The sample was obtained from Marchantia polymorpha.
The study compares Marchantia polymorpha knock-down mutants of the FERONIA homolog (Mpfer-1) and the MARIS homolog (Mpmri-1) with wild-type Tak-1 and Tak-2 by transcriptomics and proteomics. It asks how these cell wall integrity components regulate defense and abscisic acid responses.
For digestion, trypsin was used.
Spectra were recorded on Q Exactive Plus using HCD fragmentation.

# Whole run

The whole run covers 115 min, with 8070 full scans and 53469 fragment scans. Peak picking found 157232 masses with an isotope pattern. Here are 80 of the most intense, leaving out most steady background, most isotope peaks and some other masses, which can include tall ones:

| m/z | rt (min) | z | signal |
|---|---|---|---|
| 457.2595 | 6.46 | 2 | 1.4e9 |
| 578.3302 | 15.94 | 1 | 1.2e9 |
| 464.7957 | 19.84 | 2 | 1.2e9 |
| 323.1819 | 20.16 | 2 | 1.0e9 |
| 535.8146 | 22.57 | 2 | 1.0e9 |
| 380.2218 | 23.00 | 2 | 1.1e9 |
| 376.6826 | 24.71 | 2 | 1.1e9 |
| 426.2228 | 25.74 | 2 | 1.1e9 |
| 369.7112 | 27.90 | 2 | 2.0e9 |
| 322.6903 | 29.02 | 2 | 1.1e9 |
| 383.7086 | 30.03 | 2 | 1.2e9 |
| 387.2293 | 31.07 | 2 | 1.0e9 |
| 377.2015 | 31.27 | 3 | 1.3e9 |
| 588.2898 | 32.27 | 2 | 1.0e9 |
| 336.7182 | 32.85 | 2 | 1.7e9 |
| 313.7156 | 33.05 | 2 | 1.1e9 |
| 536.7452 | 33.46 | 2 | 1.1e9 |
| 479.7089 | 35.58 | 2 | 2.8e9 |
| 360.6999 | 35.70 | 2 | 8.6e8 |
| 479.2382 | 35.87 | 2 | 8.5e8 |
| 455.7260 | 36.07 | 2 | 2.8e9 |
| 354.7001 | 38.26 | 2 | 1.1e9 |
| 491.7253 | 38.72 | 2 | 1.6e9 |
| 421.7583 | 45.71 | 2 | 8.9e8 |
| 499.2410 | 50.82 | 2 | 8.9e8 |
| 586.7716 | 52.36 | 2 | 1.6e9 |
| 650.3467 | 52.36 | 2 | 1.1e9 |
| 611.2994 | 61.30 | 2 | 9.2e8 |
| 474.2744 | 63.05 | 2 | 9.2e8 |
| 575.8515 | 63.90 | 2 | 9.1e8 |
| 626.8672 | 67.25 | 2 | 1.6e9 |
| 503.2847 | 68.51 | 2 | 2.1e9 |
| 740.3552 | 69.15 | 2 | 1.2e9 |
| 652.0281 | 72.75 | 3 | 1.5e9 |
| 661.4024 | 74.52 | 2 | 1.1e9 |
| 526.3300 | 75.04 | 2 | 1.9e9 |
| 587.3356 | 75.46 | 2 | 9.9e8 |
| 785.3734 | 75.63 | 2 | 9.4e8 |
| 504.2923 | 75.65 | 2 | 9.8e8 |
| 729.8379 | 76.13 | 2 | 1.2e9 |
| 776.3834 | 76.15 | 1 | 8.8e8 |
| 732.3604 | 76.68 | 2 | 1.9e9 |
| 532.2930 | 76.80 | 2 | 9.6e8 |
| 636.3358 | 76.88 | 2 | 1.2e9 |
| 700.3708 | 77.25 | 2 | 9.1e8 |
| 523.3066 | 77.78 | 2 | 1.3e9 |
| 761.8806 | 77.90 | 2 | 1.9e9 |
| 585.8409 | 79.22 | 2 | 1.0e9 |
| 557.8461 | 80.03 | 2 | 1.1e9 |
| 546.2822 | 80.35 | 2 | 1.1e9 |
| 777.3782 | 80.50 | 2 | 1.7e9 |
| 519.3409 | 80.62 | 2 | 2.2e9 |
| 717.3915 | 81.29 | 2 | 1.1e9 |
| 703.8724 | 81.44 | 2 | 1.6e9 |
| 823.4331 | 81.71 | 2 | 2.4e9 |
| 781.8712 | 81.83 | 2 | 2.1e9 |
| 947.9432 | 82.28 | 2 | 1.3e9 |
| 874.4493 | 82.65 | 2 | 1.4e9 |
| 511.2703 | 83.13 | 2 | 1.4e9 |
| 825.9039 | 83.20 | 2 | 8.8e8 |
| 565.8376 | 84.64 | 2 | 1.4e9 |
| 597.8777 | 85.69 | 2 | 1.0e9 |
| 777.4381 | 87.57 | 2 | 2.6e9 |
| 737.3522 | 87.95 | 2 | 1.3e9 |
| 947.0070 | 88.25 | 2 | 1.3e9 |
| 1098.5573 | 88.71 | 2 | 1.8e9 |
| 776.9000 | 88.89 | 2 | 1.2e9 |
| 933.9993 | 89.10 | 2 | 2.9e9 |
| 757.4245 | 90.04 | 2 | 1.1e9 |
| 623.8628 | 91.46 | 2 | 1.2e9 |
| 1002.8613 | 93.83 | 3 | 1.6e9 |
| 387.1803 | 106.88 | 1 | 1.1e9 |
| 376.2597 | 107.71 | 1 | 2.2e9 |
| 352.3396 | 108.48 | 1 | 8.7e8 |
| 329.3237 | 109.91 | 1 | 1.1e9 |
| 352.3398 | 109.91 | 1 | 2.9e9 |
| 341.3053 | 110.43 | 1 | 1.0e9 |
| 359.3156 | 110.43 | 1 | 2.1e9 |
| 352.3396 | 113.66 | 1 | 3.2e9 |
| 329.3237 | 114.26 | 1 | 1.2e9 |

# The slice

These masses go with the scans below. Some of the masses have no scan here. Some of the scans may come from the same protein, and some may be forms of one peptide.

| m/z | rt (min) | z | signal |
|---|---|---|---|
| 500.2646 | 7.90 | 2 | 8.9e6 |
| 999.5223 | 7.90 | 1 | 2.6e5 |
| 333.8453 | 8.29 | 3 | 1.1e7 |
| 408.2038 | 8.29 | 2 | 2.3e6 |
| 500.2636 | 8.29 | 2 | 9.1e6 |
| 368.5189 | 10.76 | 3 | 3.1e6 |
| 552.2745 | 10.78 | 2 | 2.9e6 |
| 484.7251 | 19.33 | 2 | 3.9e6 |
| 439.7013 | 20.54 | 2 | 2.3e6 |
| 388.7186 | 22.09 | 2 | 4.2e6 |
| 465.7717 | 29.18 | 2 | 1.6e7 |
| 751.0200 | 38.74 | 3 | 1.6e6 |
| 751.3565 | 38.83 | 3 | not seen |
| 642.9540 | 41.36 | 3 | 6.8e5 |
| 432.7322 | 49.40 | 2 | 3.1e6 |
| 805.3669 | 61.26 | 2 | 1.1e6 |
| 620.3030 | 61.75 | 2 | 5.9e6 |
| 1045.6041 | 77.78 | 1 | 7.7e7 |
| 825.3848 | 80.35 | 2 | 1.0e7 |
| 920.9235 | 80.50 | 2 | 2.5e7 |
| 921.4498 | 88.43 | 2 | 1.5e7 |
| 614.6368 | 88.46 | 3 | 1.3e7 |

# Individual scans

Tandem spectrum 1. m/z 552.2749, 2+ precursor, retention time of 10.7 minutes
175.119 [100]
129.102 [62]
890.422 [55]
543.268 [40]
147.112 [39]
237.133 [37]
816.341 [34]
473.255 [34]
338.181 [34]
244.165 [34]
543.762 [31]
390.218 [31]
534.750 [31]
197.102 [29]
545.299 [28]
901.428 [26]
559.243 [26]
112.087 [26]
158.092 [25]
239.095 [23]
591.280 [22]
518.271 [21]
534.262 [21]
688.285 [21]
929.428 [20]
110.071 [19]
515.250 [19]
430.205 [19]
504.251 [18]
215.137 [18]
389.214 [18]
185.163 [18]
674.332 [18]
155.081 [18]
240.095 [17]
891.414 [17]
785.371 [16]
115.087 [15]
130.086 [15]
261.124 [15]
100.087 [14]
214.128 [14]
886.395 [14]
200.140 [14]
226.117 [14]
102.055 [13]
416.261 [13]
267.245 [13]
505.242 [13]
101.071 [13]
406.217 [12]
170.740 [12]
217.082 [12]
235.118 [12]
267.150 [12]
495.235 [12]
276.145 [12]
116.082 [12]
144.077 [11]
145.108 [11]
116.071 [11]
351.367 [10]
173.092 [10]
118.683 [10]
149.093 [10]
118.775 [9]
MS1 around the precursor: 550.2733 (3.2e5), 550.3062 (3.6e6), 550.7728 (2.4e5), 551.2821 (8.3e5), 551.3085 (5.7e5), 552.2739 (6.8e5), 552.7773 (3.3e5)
Candidates:
1) GRSEEEQLR (99%)
Fragment annotation: 101.071 imm Q, 102.055 imm E, 112.087 imm R-NH3, 158.092 y(1)-NH3, 175.119 y(1), 197.102 b(2)-NH3, 214.128 b(2), 416.261 y(3), 430.205 b(4), 515.250 y(8)-NH3++, 543.268 precursor-H2O++, 543.762 precursor-NH3++, 545.299 y(4), 559.243 b(5), 674.332 y(5), 688.285 b(6), 785.371 y(6)-H2O, 816.341 b(7), 890.422 y(7), 901.428 a(8), 929.428 b(8)

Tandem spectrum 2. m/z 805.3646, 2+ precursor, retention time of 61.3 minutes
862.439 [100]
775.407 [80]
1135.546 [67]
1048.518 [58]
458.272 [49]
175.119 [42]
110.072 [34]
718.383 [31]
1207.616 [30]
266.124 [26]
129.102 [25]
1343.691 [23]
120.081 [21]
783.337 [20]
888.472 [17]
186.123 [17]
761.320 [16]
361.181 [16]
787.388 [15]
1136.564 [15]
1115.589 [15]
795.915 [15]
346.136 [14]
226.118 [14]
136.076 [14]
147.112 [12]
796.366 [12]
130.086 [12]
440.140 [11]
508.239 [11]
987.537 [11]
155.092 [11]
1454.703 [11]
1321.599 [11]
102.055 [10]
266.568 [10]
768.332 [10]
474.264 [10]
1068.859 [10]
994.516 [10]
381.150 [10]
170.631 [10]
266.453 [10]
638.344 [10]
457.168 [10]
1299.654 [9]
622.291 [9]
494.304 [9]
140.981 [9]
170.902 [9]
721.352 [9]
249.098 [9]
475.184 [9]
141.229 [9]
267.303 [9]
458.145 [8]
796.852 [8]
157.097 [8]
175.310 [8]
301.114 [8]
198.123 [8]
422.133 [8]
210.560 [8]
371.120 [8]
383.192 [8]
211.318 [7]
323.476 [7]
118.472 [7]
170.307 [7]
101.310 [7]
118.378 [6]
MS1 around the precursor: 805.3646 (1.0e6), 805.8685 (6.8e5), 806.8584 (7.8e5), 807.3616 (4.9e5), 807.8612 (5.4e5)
Candidates:
1) SSNGESWSGPYPSVR (99%)
Fragment annotation: 102.055 imm E, 136.076 imm Y, 175.119 y(1), 301.114 int. NGE, 346.136 b(4), 457.168 b(5)-H2O, 458.145 b(5)-NH3, 458.272 y(4), 475.184 b(5), 718.383 y(6), 775.407 y(7), 796.366 precursor-H2O++, 796.852 precursor-NH3++, 862.439 y(8), 1048.518 y(9), 1135.546 y(10), 1321.599 y(12)

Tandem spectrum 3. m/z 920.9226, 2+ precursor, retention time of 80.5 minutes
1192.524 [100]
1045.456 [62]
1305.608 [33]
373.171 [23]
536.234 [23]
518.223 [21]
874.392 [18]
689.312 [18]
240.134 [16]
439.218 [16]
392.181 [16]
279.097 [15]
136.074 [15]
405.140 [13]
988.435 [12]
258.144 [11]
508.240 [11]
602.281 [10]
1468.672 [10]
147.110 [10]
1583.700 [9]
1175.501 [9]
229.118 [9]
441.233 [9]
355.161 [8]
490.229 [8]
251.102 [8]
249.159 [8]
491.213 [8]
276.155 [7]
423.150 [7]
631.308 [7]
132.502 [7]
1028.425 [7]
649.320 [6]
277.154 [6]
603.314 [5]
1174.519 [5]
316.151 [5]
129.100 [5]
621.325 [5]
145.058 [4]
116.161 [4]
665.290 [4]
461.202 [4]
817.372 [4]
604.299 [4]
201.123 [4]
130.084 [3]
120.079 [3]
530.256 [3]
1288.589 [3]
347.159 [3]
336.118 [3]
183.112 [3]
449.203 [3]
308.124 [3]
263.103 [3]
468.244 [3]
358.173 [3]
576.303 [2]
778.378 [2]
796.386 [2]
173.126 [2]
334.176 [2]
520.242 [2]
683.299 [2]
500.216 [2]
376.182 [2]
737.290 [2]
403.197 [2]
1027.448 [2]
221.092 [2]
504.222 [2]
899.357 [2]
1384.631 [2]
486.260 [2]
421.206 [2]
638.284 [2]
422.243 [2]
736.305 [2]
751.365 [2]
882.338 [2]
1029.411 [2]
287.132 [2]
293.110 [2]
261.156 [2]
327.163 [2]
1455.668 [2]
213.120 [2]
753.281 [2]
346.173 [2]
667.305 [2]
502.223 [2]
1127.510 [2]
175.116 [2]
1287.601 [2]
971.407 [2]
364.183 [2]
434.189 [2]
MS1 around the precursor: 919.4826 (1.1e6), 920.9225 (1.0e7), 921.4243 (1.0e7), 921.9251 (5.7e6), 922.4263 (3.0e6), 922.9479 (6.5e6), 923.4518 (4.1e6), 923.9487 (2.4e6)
Candidates:
1) GSIDYIFGNGQSYYEK (99%)
Fragment annotation: 120.079 imm F, 130.084 y(1)-NH3, 136.074 imm Y, 145.058 b(2), 147.110 y(1), 183.112 int. SI-H2O, 201.123 int. SI, 229.118 int. ID, 240.134 b(3)-H2O, 249.159 int. YI-CO, 251.102 int. SY, 258.144 b(3), 276.155 y(2), 277.154 int. YI, 279.097 int. DY, 316.151 int. SID, 355.161 b(4)-H2O, 373.171 b(4), 392.181 int. IDY, 421.206 y(3)-H2O, 439.218 y(3), 508.240 a(5), 518.223 b(5)-H2O, 536.234 b(5), 602.281 y(4), 621.325 a(6), 631.308 b(6)-H2O, 649.320 b(6), 689.312 y(5), 778.378 b(7)-H2O, 796.386 b(7), 817.372 y(6), 874.392 y(7), 971.407 y(8)-NH3, 988.435 y(8), 1027.448 y(9)-H2O, 1028.425 y(9)-NH3, 1045.456 y(9), 1174.519 y(10)-H2O, 1175.501 y(10)-NH3, 1192.524 y(10), 1287.601 y(11)-H2O, 1288.589 y(11)-NH3, 1305.608 y(11), 1468.672 y(12), 1583.700 y(13)

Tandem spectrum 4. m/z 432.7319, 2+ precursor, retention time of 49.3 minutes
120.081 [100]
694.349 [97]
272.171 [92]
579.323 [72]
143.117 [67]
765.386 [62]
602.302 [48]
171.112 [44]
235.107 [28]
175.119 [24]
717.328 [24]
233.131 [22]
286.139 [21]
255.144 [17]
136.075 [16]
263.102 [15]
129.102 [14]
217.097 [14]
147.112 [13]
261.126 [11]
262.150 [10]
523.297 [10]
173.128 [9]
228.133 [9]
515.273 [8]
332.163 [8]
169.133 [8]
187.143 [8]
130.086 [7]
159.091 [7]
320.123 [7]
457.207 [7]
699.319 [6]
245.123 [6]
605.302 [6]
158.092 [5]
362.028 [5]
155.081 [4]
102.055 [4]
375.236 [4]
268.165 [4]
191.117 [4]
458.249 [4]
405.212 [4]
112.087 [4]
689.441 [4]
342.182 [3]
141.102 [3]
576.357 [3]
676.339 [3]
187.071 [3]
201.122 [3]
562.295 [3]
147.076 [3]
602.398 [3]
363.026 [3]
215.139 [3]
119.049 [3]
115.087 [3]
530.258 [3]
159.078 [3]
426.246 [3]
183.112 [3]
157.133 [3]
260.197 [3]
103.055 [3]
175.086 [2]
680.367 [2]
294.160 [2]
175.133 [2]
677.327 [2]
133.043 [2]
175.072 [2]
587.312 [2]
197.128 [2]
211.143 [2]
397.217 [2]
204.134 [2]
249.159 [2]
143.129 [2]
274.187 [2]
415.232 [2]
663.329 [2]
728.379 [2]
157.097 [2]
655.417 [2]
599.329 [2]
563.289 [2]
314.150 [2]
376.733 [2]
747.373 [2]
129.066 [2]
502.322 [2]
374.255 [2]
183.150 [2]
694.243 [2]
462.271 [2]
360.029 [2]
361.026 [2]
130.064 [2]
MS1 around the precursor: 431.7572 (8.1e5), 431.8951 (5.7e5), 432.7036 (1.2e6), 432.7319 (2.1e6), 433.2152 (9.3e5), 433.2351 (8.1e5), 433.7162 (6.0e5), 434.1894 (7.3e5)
Candidates:
1) VADFGLSR (70%)
2) VADFGISR (30%)
Fragment annotation, taking the likeliest candidate: 112.087 imm R-NH3, 120.081 imm F, 143.117 a(2), 158.092 y(1)-NH3, 159.078 int. AD-CO, 171.112 b(2), 173.128 int. LS-CO, 175.119 y(1), 183.112 int. LS-H2O, 187.071 int. AD, 201.122 int. LS, 245.123 y(2)-NH3, 262.150 y(2), 286.139 b(3), 320.123 int. DFG, 375.236 y(3), 405.212 int. FGLS, 415.232 y(4)-NH3, 562.295 y(5)-NH3, 579.323 y(5), 676.339 y(6)-H2O, 677.327 y(6)-NH3, 694.349 y(6), 747.373 y(7)-H2O, 765.386 y(7)
Further peaks fit a co-eluting peptide: FDSGWPR (2+), giving 263.102 b(2), 272.171 y(2), 458.249 y(3), 515.273 y(4), 602.302 y(5), 717.328 y(6)

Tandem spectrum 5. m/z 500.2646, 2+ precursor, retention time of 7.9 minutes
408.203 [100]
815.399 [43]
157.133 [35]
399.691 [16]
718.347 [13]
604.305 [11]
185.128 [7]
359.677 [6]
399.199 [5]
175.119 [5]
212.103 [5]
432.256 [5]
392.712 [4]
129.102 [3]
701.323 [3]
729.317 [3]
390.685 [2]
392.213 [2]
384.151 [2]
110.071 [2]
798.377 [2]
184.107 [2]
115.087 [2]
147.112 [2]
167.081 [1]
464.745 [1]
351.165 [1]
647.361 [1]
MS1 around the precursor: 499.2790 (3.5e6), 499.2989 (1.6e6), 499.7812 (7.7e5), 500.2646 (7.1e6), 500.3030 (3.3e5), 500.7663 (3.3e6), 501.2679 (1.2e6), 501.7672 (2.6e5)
Candidates:
1) AIPNGDKER (99%)
Fragment annotation: 157.133 a(2), 175.119 y(1), 184.107 int. PN-CO, 185.128 b(2), 212.103 int. PN, 351.165 y(6)-NH3++, 359.677 y(6)++, 384.151 int. PNGD, 399.199 y(7)-H2O++, 399.691 y(7)-NH3++, 408.203 y(7)++, 432.256 y(3), 464.745 y(8)++, 604.305 y(5), 701.323 y(6)-NH3, 718.347 y(6), 798.377 y(7)-NH3, 815.399 y(7)

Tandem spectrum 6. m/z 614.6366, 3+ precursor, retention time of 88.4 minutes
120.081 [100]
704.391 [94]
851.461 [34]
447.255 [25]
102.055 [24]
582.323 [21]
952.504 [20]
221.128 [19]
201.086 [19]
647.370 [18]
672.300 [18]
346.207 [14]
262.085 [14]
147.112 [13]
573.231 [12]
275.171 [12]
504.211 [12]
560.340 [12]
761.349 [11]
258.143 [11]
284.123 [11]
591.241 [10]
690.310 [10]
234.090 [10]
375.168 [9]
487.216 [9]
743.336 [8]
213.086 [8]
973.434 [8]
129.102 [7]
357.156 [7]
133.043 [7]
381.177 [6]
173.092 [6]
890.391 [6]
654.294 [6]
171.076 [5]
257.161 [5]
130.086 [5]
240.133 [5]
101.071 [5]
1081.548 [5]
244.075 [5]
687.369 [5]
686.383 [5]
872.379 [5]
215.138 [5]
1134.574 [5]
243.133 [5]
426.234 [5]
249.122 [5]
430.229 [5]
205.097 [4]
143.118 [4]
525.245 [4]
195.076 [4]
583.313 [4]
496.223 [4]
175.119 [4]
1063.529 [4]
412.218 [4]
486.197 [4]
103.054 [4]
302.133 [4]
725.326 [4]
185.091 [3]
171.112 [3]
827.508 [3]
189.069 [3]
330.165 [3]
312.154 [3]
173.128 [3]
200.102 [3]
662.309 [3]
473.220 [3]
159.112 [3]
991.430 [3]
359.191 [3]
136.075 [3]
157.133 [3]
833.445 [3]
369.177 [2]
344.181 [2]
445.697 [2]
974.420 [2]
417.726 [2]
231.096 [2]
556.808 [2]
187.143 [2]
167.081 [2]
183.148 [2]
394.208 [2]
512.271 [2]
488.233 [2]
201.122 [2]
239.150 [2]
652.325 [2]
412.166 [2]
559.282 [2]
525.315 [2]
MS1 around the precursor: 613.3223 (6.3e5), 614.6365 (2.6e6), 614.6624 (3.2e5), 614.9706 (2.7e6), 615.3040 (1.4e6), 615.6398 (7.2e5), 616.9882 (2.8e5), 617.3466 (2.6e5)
Candidates:
1) C(+57.02)TLESVAETFGSLTAQK (99%)
Fragment annotation: 101.071 imm Q, 102.055 imm E, 120.081 imm F, 129.102 y(1)-H2O, 130.086 y(1)-NH3, 133.043 a(1), 143.118 int. VA-CO, 147.112 y(1), 171.112 int. VA, 173.092 int. TA, 173.128 int. SL-CO, 187.143 int. TL-CO, 200.102 int. AQ, 201.086 int. AE, 201.122 int. SL, 205.097 int. FG, 213.086 int. ET-H2O, 215.138 int. TL, 221.128 int. TF-CO, 231.096 int. ET, 234.090 a(2), 243.133 int. LE, 244.075 b(2)-H2O, 249.122 int. TF, 257.161 y(2)-H2O, 258.143 y(2)-NH3, 262.085 b(2), 275.171 y(2), 284.123 int. AET-H2O, 302.133 int. AET, 312.154 int. LES-H2O, 330.165 int. LES, 344.181 int. TLE, 346.207 y(3), 357.156 b(3)-H2O, 359.191 int. GSLT, 375.168 b(3), 426.234 y(8)++, 430.229 y(4)-NH3, 447.255 y(4), 486.197 b(4)-H2O, 504.211 b(4), 560.340 y(5), 573.231 b(5)-H2O, 591.241 b(5), 647.370 y(6), 672.300 b(6)-H2O, 686.383 y(7)-H2O, 687.369 y(7)-NH3, 690.310 b(6), 704.391 y(7), 743.336 b(7)-H2O, 761.349 b(7), 833.445 y(8)-H2O, 851.461 y(8), 872.379 b(8)-H2O, 890.391 b(8), 952.504 y(9), 973.434 b(9)-H2O, 991.430 b(9), 1063.529 y(10)-H2O, 1081.548 y(10), 1134.574 y(11)-H2O

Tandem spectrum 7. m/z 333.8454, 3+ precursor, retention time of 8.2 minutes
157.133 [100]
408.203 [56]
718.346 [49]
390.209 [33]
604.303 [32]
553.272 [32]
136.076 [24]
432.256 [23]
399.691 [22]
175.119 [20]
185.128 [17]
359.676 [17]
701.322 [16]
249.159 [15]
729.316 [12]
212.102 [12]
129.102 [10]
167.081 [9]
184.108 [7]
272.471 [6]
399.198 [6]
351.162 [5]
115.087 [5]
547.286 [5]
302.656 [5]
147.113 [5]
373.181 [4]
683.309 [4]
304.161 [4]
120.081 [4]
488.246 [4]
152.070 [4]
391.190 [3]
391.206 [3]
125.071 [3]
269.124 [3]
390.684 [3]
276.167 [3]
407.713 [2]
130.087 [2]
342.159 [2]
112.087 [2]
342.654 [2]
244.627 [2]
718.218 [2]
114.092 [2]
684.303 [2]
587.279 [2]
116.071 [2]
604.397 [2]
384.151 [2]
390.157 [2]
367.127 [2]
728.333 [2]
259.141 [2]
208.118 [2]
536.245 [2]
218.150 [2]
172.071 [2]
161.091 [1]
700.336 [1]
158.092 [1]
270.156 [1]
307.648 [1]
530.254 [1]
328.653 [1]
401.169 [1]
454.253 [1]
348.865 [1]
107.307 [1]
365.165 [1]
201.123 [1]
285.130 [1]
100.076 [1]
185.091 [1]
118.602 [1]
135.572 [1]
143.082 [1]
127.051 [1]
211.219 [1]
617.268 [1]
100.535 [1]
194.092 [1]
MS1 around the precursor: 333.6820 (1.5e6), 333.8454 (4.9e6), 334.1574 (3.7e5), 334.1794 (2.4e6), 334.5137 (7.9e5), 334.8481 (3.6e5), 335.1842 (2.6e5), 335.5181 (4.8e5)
Same neutral mass as scan 5, in a different charge state and at about the same time. The peaks in common include scan 5's b(2), y(1), y(3), y(5), y(6), y(6)++ and y(7)++.
Candidates:
1) AIPNGDKER (99%)
Fragment annotation: 112.087 imm R-NH3, 157.133 a(2), 158.092 y(1)-NH3, 172.071 int. NG, 175.119 y(1), 184.108 int. PN-CO, 185.128 b(2), 208.118 y(3)-NH3++, 212.102 int. PN, 269.124 int. PNG, 272.471 y(7)+++, 302.656 y(5)++, 304.161 y(2), 351.162 y(6)-NH3++, 359.676 y(6)++, 384.151 int. PNGD, 399.198 y(7)-H2O++, 399.691 y(7)-NH3++, 408.203 y(7)++, 432.256 y(3), 530.254 y(4)-NH3, 547.286 y(4), 587.279 y(5)-NH3, 604.303 y(5), 700.336 y(6)-H2O, 701.322 y(6)-NH3, 718.346 y(6)

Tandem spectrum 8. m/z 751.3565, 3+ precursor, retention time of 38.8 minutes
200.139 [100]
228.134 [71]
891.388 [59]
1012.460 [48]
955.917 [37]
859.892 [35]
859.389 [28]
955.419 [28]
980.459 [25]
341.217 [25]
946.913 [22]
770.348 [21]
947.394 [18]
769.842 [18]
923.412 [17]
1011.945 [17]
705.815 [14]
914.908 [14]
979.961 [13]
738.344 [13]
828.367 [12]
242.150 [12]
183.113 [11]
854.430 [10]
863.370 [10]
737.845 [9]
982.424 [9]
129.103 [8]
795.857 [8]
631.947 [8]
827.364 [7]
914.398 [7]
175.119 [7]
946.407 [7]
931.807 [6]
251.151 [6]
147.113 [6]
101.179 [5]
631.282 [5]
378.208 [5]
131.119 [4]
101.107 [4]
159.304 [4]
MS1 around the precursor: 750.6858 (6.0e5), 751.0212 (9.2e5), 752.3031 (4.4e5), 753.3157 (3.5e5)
Candidates:
1) NIIQGADQGSM(+15.99)ERPSTAESSR selected as M+2 (85%)
Fragment annotation: 175.119 y(1), 200.139 a(2), 228.134 b(2), 242.150 int. IQ, 341.217 b(3), 705.815 y(13)++, 737.845 y(14)-CH4SO++, 738.344 y(14)-CH4SO++ 13C, 769.842 y(14)++, 770.348 y(14)++ 13C, 827.364 y(15)++, 859.389 y(17)-CH4SO++, 859.892 y(17)-CH4SO++ 13C, 891.388 y(17)++, 946.407 y(18)-H2O++, 946.913 y(18)-NH3++, 955.419 y(18)++, 955.917 y(18)++ 13C

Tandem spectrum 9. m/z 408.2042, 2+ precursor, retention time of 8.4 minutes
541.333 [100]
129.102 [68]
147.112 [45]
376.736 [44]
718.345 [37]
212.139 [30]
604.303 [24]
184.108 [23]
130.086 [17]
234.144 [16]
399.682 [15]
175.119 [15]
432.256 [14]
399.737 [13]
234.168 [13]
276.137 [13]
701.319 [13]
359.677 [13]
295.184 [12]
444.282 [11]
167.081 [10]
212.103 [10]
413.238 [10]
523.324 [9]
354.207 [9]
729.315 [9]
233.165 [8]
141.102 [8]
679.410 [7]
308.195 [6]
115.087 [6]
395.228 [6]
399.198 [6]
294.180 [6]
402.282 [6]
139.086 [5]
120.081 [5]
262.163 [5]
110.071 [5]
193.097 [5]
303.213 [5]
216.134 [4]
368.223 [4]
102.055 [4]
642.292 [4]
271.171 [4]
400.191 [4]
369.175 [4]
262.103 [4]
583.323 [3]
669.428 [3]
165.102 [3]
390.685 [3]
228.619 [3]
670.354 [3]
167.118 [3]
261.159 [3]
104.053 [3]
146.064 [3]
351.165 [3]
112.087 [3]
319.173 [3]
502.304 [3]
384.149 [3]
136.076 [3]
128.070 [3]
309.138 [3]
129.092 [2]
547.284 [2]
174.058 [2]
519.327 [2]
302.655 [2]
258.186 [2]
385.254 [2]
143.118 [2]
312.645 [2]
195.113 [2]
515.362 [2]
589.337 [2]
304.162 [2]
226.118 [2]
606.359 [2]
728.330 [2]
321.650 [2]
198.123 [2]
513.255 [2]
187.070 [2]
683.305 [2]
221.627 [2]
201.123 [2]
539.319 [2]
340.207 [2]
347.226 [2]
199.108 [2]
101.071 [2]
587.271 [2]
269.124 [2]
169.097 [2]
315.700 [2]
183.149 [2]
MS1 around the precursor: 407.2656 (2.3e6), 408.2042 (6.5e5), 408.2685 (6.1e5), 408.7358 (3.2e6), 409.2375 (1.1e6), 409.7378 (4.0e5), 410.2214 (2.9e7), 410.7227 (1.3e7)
Relative to scan 7, this peptide measures about 184.12 Da lighter. The two peak together, so the shorter may have broken off the longer in the ion source. The peaks in common include scan 7's y(1), y(2), y(3), y(4), y(5), y(5)++, y(6) and y(6)++.
Candidates:
1) PNGDKER (99%)
Fragment annotation: 102.055 imm E, 112.087 imm R-NH3, 175.119 y(1), 184.108 a(2), 212.103 b(2), 269.124 b(3), 302.655 y(5)++, 304.162 y(2), 351.165 y(6)-NH3++, 359.677 y(6)++, 384.149 b(4), 399.198 precursor-H2O++, 432.256 y(3), 547.284 y(4), 587.271 y(5)-NH3, 604.303 y(5), 701.319 y(6)-NH3, 718.345 y(6)

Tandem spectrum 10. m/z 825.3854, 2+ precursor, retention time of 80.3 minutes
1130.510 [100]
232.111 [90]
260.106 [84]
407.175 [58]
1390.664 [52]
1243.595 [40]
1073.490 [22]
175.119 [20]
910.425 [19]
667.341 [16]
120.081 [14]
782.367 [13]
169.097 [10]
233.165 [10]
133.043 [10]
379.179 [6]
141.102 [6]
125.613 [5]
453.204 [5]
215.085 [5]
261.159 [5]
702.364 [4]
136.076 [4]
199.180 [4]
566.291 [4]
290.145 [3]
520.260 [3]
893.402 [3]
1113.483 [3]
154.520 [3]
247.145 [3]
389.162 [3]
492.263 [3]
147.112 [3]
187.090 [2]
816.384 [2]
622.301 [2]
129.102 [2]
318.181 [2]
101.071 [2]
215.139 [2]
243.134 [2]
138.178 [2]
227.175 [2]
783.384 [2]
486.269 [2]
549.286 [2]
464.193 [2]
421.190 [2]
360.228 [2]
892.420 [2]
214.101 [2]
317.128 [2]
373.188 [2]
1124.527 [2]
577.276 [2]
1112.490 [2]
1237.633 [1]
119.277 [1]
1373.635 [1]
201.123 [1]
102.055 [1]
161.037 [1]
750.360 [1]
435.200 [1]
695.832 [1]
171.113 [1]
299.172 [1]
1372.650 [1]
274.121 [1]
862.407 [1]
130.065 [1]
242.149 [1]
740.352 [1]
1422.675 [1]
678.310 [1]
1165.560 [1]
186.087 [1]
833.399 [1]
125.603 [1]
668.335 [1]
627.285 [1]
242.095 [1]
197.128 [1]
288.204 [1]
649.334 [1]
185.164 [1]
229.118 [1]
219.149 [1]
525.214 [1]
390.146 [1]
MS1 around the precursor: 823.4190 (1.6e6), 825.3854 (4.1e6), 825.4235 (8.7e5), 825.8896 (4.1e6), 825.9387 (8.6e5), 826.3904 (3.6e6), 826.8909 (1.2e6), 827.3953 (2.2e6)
Candidates:
1) C(+57.02)VFLGYQDTLYDR (99%)
Fragment annotation: 101.071 imm Q, 120.081 imm F, 133.043 a(1), 136.076 imm Y, 171.113 int. LG, 175.119 y(1), 197.128 int. TL-H2O, 215.139 int. TL, 219.149 int. VF-CO, 232.111 a(2), 233.165 int. FL-CO, 242.095 b(2)-H2O, 247.145 int. VF, 260.106 b(2), 261.159 int. FL, 290.145 y(2), 318.181 int. FLG, 360.228 int. VFL, 379.179 a(3), 389.162 b(3)-H2O, 407.175 b(3), 435.200 y(3)-H2O, 453.204 y(3), 492.263 a(4), 520.260 b(4), 549.286 a(5), 566.291 y(4), 577.276 b(5), 622.301 y(10)++, 649.334 y(5)-H2O, 667.341 y(5), 695.832 y(11)++, 782.367 y(6), 816.384 precursor-H2O++, 892.420 y(7)-H2O, 893.402 y(7)-NH3, 910.425 y(7), 1073.490 y(8), 1112.490 y(9)-H2O, 1113.483 y(9)-NH3, 1130.510 y(9), 1243.595 y(10), 1372.650 y(11)-H2O, 1373.635 y(11)-NH3, 1390.664 y(11)

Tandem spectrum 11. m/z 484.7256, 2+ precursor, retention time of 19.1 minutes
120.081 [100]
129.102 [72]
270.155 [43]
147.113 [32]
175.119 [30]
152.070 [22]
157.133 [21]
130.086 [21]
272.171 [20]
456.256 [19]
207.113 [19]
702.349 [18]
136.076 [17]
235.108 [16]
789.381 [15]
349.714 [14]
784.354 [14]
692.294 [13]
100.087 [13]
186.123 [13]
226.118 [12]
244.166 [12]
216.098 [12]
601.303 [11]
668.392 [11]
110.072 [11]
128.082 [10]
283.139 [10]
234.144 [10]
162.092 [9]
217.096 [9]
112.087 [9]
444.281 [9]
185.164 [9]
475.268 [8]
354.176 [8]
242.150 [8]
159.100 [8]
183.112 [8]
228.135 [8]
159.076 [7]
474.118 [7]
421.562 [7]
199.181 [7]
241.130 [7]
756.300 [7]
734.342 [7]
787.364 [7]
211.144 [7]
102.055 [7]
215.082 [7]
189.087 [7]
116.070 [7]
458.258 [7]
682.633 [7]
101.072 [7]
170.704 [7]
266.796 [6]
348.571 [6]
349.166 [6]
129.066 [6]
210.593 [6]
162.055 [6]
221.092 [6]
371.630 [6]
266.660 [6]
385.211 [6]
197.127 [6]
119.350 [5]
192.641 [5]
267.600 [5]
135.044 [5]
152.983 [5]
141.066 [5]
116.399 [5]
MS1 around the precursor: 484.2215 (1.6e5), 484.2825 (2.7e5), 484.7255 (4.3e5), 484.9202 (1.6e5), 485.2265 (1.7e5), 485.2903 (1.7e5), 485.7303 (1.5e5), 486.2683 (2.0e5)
Candidates: unidentified

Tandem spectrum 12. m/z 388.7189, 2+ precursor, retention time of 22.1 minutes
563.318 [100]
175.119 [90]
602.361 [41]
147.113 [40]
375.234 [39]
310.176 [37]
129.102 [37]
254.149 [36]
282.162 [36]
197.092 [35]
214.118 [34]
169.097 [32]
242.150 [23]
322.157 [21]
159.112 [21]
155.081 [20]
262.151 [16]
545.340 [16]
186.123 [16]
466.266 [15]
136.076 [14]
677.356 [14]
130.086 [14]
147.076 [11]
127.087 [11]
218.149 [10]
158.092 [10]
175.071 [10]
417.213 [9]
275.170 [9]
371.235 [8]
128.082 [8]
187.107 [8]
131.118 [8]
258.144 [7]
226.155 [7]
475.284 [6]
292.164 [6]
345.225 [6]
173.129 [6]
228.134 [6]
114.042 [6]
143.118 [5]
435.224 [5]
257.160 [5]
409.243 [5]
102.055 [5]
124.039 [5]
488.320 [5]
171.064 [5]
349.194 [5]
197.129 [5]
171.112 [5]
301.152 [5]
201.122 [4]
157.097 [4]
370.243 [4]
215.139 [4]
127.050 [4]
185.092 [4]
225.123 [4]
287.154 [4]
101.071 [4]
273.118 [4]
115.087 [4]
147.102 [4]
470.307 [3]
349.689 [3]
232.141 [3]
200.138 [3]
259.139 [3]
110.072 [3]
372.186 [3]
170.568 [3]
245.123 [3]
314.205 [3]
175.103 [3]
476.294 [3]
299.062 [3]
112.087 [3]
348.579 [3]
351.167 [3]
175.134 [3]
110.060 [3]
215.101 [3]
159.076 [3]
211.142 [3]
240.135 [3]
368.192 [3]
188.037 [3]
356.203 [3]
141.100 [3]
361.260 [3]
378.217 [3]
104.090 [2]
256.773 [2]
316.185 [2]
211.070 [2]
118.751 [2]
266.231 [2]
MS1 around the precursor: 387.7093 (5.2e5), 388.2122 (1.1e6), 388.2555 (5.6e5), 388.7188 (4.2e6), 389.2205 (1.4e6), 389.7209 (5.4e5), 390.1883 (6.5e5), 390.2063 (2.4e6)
Candidates:
1) VNPGVYK (99%)
Fragment annotation: 129.102 y(1)-H2O, 130.086 y(1)-NH3, 136.076 imm Y, 147.113 y(1), 186.123 a(2), 197.092 b(2)-NH3, 214.118 b(2), 225.123 y(4)-NH3++, 254.149 int. PGV, 282.162 y(5)++, 292.164 y(2)-H2O, 310.176 y(2), 351.167 b(4)-NH3, 368.192 b(4), 409.243 y(3), 417.213 int. PGVY, 466.266 y(4), 563.318 y(5), 677.356 y(6)

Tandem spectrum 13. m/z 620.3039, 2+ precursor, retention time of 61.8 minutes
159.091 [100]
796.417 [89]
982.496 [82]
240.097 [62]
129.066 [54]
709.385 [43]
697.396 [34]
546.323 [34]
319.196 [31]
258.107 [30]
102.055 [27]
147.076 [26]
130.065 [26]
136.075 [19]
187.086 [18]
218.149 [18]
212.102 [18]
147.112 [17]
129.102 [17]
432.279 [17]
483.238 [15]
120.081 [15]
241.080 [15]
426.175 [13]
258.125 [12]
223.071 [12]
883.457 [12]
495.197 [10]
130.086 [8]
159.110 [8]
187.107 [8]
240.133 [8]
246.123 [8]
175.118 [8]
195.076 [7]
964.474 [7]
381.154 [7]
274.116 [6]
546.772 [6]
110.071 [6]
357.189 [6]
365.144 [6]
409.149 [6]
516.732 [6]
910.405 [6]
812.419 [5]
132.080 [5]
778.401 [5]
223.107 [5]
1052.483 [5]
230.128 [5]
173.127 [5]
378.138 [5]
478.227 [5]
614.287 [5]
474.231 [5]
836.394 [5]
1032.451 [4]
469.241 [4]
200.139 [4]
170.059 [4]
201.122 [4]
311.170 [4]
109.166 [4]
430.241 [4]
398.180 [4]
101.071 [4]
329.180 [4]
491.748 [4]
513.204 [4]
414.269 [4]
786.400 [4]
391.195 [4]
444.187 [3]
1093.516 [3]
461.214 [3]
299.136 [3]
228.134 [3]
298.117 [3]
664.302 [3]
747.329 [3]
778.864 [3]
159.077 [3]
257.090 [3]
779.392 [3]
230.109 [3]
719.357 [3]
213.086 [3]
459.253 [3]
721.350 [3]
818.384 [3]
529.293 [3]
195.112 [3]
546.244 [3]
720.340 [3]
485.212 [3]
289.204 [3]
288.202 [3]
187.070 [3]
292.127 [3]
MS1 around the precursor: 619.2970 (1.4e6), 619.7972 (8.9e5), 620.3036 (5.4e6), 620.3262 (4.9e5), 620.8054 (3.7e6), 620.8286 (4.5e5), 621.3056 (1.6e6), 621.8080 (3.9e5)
Candidates:
1) EQWSYNLTAK (99%)
Fragment annotation: 101.071 imm Q, 102.055 a(1), 129.102 y(1)-H2O, 130.086 y(1)-NH3, 136.075 imm Y, 147.112 y(1), 159.091 imm W, 200.139 y(2)-H2O, 201.122 y(2)-NH3, 218.149 y(2), 228.134 int. NL, 230.109 a(2), 240.097 b(2)-H2O, 241.080 b(2)-NH3, 246.123 int. WS-CO, 258.107 b(2), 274.116 int. WS, 311.170 int. NLT-H2O, 319.196 y(3), 329.180 int. NLT, 365.144 int. SYN, 391.195 int. YNL, 414.269 y(4)-H2O, 426.175 b(3)-H2O, 432.279 y(4), 444.187 b(3), 478.227 int. SYNL, 483.238 y(8)-NH3++, 491.748 y(8)++, 513.204 b(4)-H2O, 529.293 y(5)-NH3, 546.323 y(5), 546.772 y(9)-H2O++, 709.385 y(6), 778.401 y(7)-H2O, 779.392 y(7)-NH3, 796.417 y(7), 982.496 y(8)

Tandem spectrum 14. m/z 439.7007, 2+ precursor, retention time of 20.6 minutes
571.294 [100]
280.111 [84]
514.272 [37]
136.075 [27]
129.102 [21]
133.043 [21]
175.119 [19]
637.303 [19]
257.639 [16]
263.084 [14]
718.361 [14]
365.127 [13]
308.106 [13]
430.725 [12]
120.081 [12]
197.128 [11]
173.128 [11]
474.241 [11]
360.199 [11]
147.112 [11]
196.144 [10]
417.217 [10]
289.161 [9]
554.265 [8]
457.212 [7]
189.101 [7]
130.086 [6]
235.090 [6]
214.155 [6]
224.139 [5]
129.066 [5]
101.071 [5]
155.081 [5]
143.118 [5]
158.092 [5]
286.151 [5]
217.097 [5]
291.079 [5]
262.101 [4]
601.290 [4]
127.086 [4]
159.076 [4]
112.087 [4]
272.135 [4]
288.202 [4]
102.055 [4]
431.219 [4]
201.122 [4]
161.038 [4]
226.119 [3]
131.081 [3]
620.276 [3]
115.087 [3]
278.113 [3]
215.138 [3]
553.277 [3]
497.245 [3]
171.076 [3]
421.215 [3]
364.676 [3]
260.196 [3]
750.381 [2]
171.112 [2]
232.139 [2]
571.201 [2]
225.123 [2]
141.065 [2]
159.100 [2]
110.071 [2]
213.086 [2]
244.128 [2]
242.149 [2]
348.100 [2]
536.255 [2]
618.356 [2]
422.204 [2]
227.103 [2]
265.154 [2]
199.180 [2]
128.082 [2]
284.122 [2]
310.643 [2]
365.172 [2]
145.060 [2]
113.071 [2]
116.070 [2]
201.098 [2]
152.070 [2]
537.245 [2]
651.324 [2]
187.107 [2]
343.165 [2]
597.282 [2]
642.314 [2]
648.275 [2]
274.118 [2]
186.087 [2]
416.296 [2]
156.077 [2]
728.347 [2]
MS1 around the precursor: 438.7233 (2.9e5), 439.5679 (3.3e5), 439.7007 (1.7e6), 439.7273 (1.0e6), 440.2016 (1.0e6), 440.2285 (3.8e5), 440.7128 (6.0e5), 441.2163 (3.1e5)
Candidates:
1) C(+57.02)FGPGANR (99%)
Fragment annotation: 101.071 int. GA-CO, 112.087 imm R-NH3, 120.081 imm F, 127.086 int. GP-CO, 129.066 int. GA, 133.043 a(1), 155.081 int. GP, 158.092 y(1)-NH3, 175.119 y(1), 186.087 int. AN, 226.119 int. PGA, 257.639 y(5)++, 272.135 y(2)-NH3, 280.111 a(2), 286.151 y(6)++, 289.161 y(2), 308.106 b(2), 360.199 y(3), 365.127 b(3), 417.217 y(4), 497.245 y(5)-NH3, 514.272 y(5), 554.265 y(6)-NH3, 571.294 y(6), 718.361 y(7)

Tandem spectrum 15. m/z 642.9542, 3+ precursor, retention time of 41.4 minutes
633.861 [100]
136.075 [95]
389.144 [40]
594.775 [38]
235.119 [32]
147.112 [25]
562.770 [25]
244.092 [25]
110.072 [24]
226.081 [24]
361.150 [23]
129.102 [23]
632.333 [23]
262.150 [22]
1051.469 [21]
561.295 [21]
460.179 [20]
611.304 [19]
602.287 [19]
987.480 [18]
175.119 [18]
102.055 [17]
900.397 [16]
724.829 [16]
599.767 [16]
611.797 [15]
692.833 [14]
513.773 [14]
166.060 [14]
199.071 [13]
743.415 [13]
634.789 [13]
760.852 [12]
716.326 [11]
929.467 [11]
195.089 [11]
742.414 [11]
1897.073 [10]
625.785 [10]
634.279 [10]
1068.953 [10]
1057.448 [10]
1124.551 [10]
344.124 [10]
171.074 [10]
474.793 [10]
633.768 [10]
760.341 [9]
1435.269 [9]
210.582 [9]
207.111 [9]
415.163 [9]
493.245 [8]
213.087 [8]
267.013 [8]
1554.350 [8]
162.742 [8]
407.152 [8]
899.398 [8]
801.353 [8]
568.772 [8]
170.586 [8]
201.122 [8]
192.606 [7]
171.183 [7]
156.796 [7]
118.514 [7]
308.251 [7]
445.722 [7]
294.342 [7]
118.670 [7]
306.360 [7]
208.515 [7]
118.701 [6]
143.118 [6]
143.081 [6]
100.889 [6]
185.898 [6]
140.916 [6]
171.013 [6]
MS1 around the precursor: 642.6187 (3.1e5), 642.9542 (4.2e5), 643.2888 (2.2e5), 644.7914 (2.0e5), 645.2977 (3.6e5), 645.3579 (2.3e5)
Candidates:
1) ENYAYPHGQSM(+15.99)AGLESR selected as M+1 (99%)
Fragment annotation: 102.055 a(1), 110.072 imm H, 136.075 imm Y, 175.119 y(1), 226.081 b(2)-H2O, 244.092 b(2), 262.150 y(2), 389.144 b(3)-H2O, 407.152 b(3), 460.179 b(4)-H2O, 561.295 y(5), 562.770 y(11)-CH4SO++, 594.775 y(11)++, 632.333 y(6), 634.789 y(12)-NH3++, 692.833 y(13)-CH4SO++, 716.326 y(13)-NH3++, 724.829 y(13)++, 760.341 y(14)++, 987.480 y(10)-CH4SO, 1051.469 y(10)

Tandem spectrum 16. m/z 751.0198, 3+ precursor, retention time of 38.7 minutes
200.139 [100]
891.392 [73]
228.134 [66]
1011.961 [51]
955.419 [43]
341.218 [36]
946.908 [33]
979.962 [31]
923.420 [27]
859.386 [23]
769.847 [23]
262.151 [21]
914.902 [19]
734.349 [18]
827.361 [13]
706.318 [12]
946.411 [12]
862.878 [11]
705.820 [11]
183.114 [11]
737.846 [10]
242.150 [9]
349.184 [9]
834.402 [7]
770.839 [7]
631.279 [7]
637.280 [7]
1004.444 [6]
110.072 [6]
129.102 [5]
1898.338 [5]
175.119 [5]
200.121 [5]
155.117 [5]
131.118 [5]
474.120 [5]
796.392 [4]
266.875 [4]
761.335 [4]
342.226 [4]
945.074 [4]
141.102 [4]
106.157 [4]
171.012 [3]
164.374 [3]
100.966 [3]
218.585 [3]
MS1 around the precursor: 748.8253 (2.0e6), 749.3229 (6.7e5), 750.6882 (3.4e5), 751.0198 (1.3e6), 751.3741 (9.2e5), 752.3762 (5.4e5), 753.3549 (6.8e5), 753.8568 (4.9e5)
Candidates:
1) NIIQGADQGSM(+15.99)ERPSTAESSR selected as M+1 (99%)
Fragment annotation: 175.119 y(1), 200.139 a(2), 228.134 b(2), 242.150 int. IQ, 262.151 y(2), 341.218 b(3), 349.184 y(3), 637.280 y(18)+++, 705.820 y(13)++, 706.318 y(13)++ 13C, 737.846 y(14)-CH4SO++, 761.335 y(14)-NH3++, 769.847 y(14)++, 827.361 y(15)++, 834.402 y(8), 859.386 y(17)-CH4SO++, 862.878 y(16)++, 891.392 y(17)++, 923.420 y(18)-CH4SO++, 946.411 y(18)-H2O++, 946.908 y(18)-NH3++, 955.419 y(18)++, 979.962 y(19)-CH4SO++, 1011.961 y(19)++

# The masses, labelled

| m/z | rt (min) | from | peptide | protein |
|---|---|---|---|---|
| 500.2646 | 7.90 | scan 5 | AIPNGDKER | Pectinesterase (A0A176VVN6) |
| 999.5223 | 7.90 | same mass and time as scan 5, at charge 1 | AIPNGDKER | Pectinesterase (A0A176VVN6) |
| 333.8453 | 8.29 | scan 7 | AIPNGDKER | Pectinesterase (A0A176VVN6) |
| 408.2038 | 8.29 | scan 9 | PNGDKER | Pectinesterase (A0A176VVN6) |
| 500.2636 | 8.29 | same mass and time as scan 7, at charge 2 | AIPNGDKER | Pectinesterase (A0A176VVN6) |
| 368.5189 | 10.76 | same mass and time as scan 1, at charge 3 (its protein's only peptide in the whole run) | GRSEEEQLR | Uncharacterized protein (A0A176VZZ3) (rests on one peptide) |
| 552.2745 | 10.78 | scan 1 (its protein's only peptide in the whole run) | GRSEEEQLR | Uncharacterized protein (A0A176VZZ3) (rests on one peptide) |
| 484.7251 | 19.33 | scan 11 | unassigned | - |
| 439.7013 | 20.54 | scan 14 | C(+57.02)FGPGANR | Pectinesterase (A0A176VVN6) |
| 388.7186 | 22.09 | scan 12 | VNPGVYK | Pectinesterase (A0A176VVN6) |
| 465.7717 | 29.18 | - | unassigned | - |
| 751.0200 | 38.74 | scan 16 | NIIQGADQGSM(+15.99)ERPSTAESSR selected as M+1 | non-specific serine/threonine protein kinase (A0A176VI23) |
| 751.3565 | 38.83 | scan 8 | NIIQGADQGSM(+15.99)ERPSTAESSR selected as M+2 | non-specific serine/threonine protein kinase (A0A176VI23) |
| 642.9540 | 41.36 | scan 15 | ENYAYPHGQSM(+15.99)AGLESR selected as M+1 | non-specific serine/threonine protein kinase (A0A176VI23) |
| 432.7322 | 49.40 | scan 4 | VADFGLSR (I or L uncertain) | non-specific serine/threonine protein kinase (A0A176VI23) |
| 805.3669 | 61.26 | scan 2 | SSNGESWSGPYPSVR | non-specific serine/threonine protein kinase (A0A176VI23) |
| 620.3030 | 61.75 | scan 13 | EQWSYNLTAK | Pectinesterase (A0A176VVN6) |
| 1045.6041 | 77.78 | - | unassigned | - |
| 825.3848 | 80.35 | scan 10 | C(+57.02)VFLGYQDTLYDR | Pectinesterase (A0A176VVN6) |
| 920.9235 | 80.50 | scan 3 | GSIDYIFGNGQSYYEK | Pectinesterase (A0A176VVN6) |
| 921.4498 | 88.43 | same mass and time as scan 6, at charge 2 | C(+57.02)TLESVAETFGSLTAQK | Pectinesterase (A0A176VVN6) |
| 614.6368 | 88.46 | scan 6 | C(+57.02)TLESVAETFGSLTAQK | Pectinesterase (A0A176VVN6) |

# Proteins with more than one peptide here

- Scans 2, 4, 8, 15 and 16: 4 peptides of non-specific serine/threonine protein kinase (AXG93_960s1320, A0A176VI23). These scans cover residues 20-36, 78-98, 233-247 and 1176-1183 of its 1314 residues.
- Scans 3, 5, 6, 7, 9, 10, 12, 13 and 14: 8 peptides of Pectinesterase (AXG93_2931s1060, A0A176VVN6). These scans cover residues 100-108, 113-119, 206-218, 231-263, 333-340 and 344-353 of its 375 residues.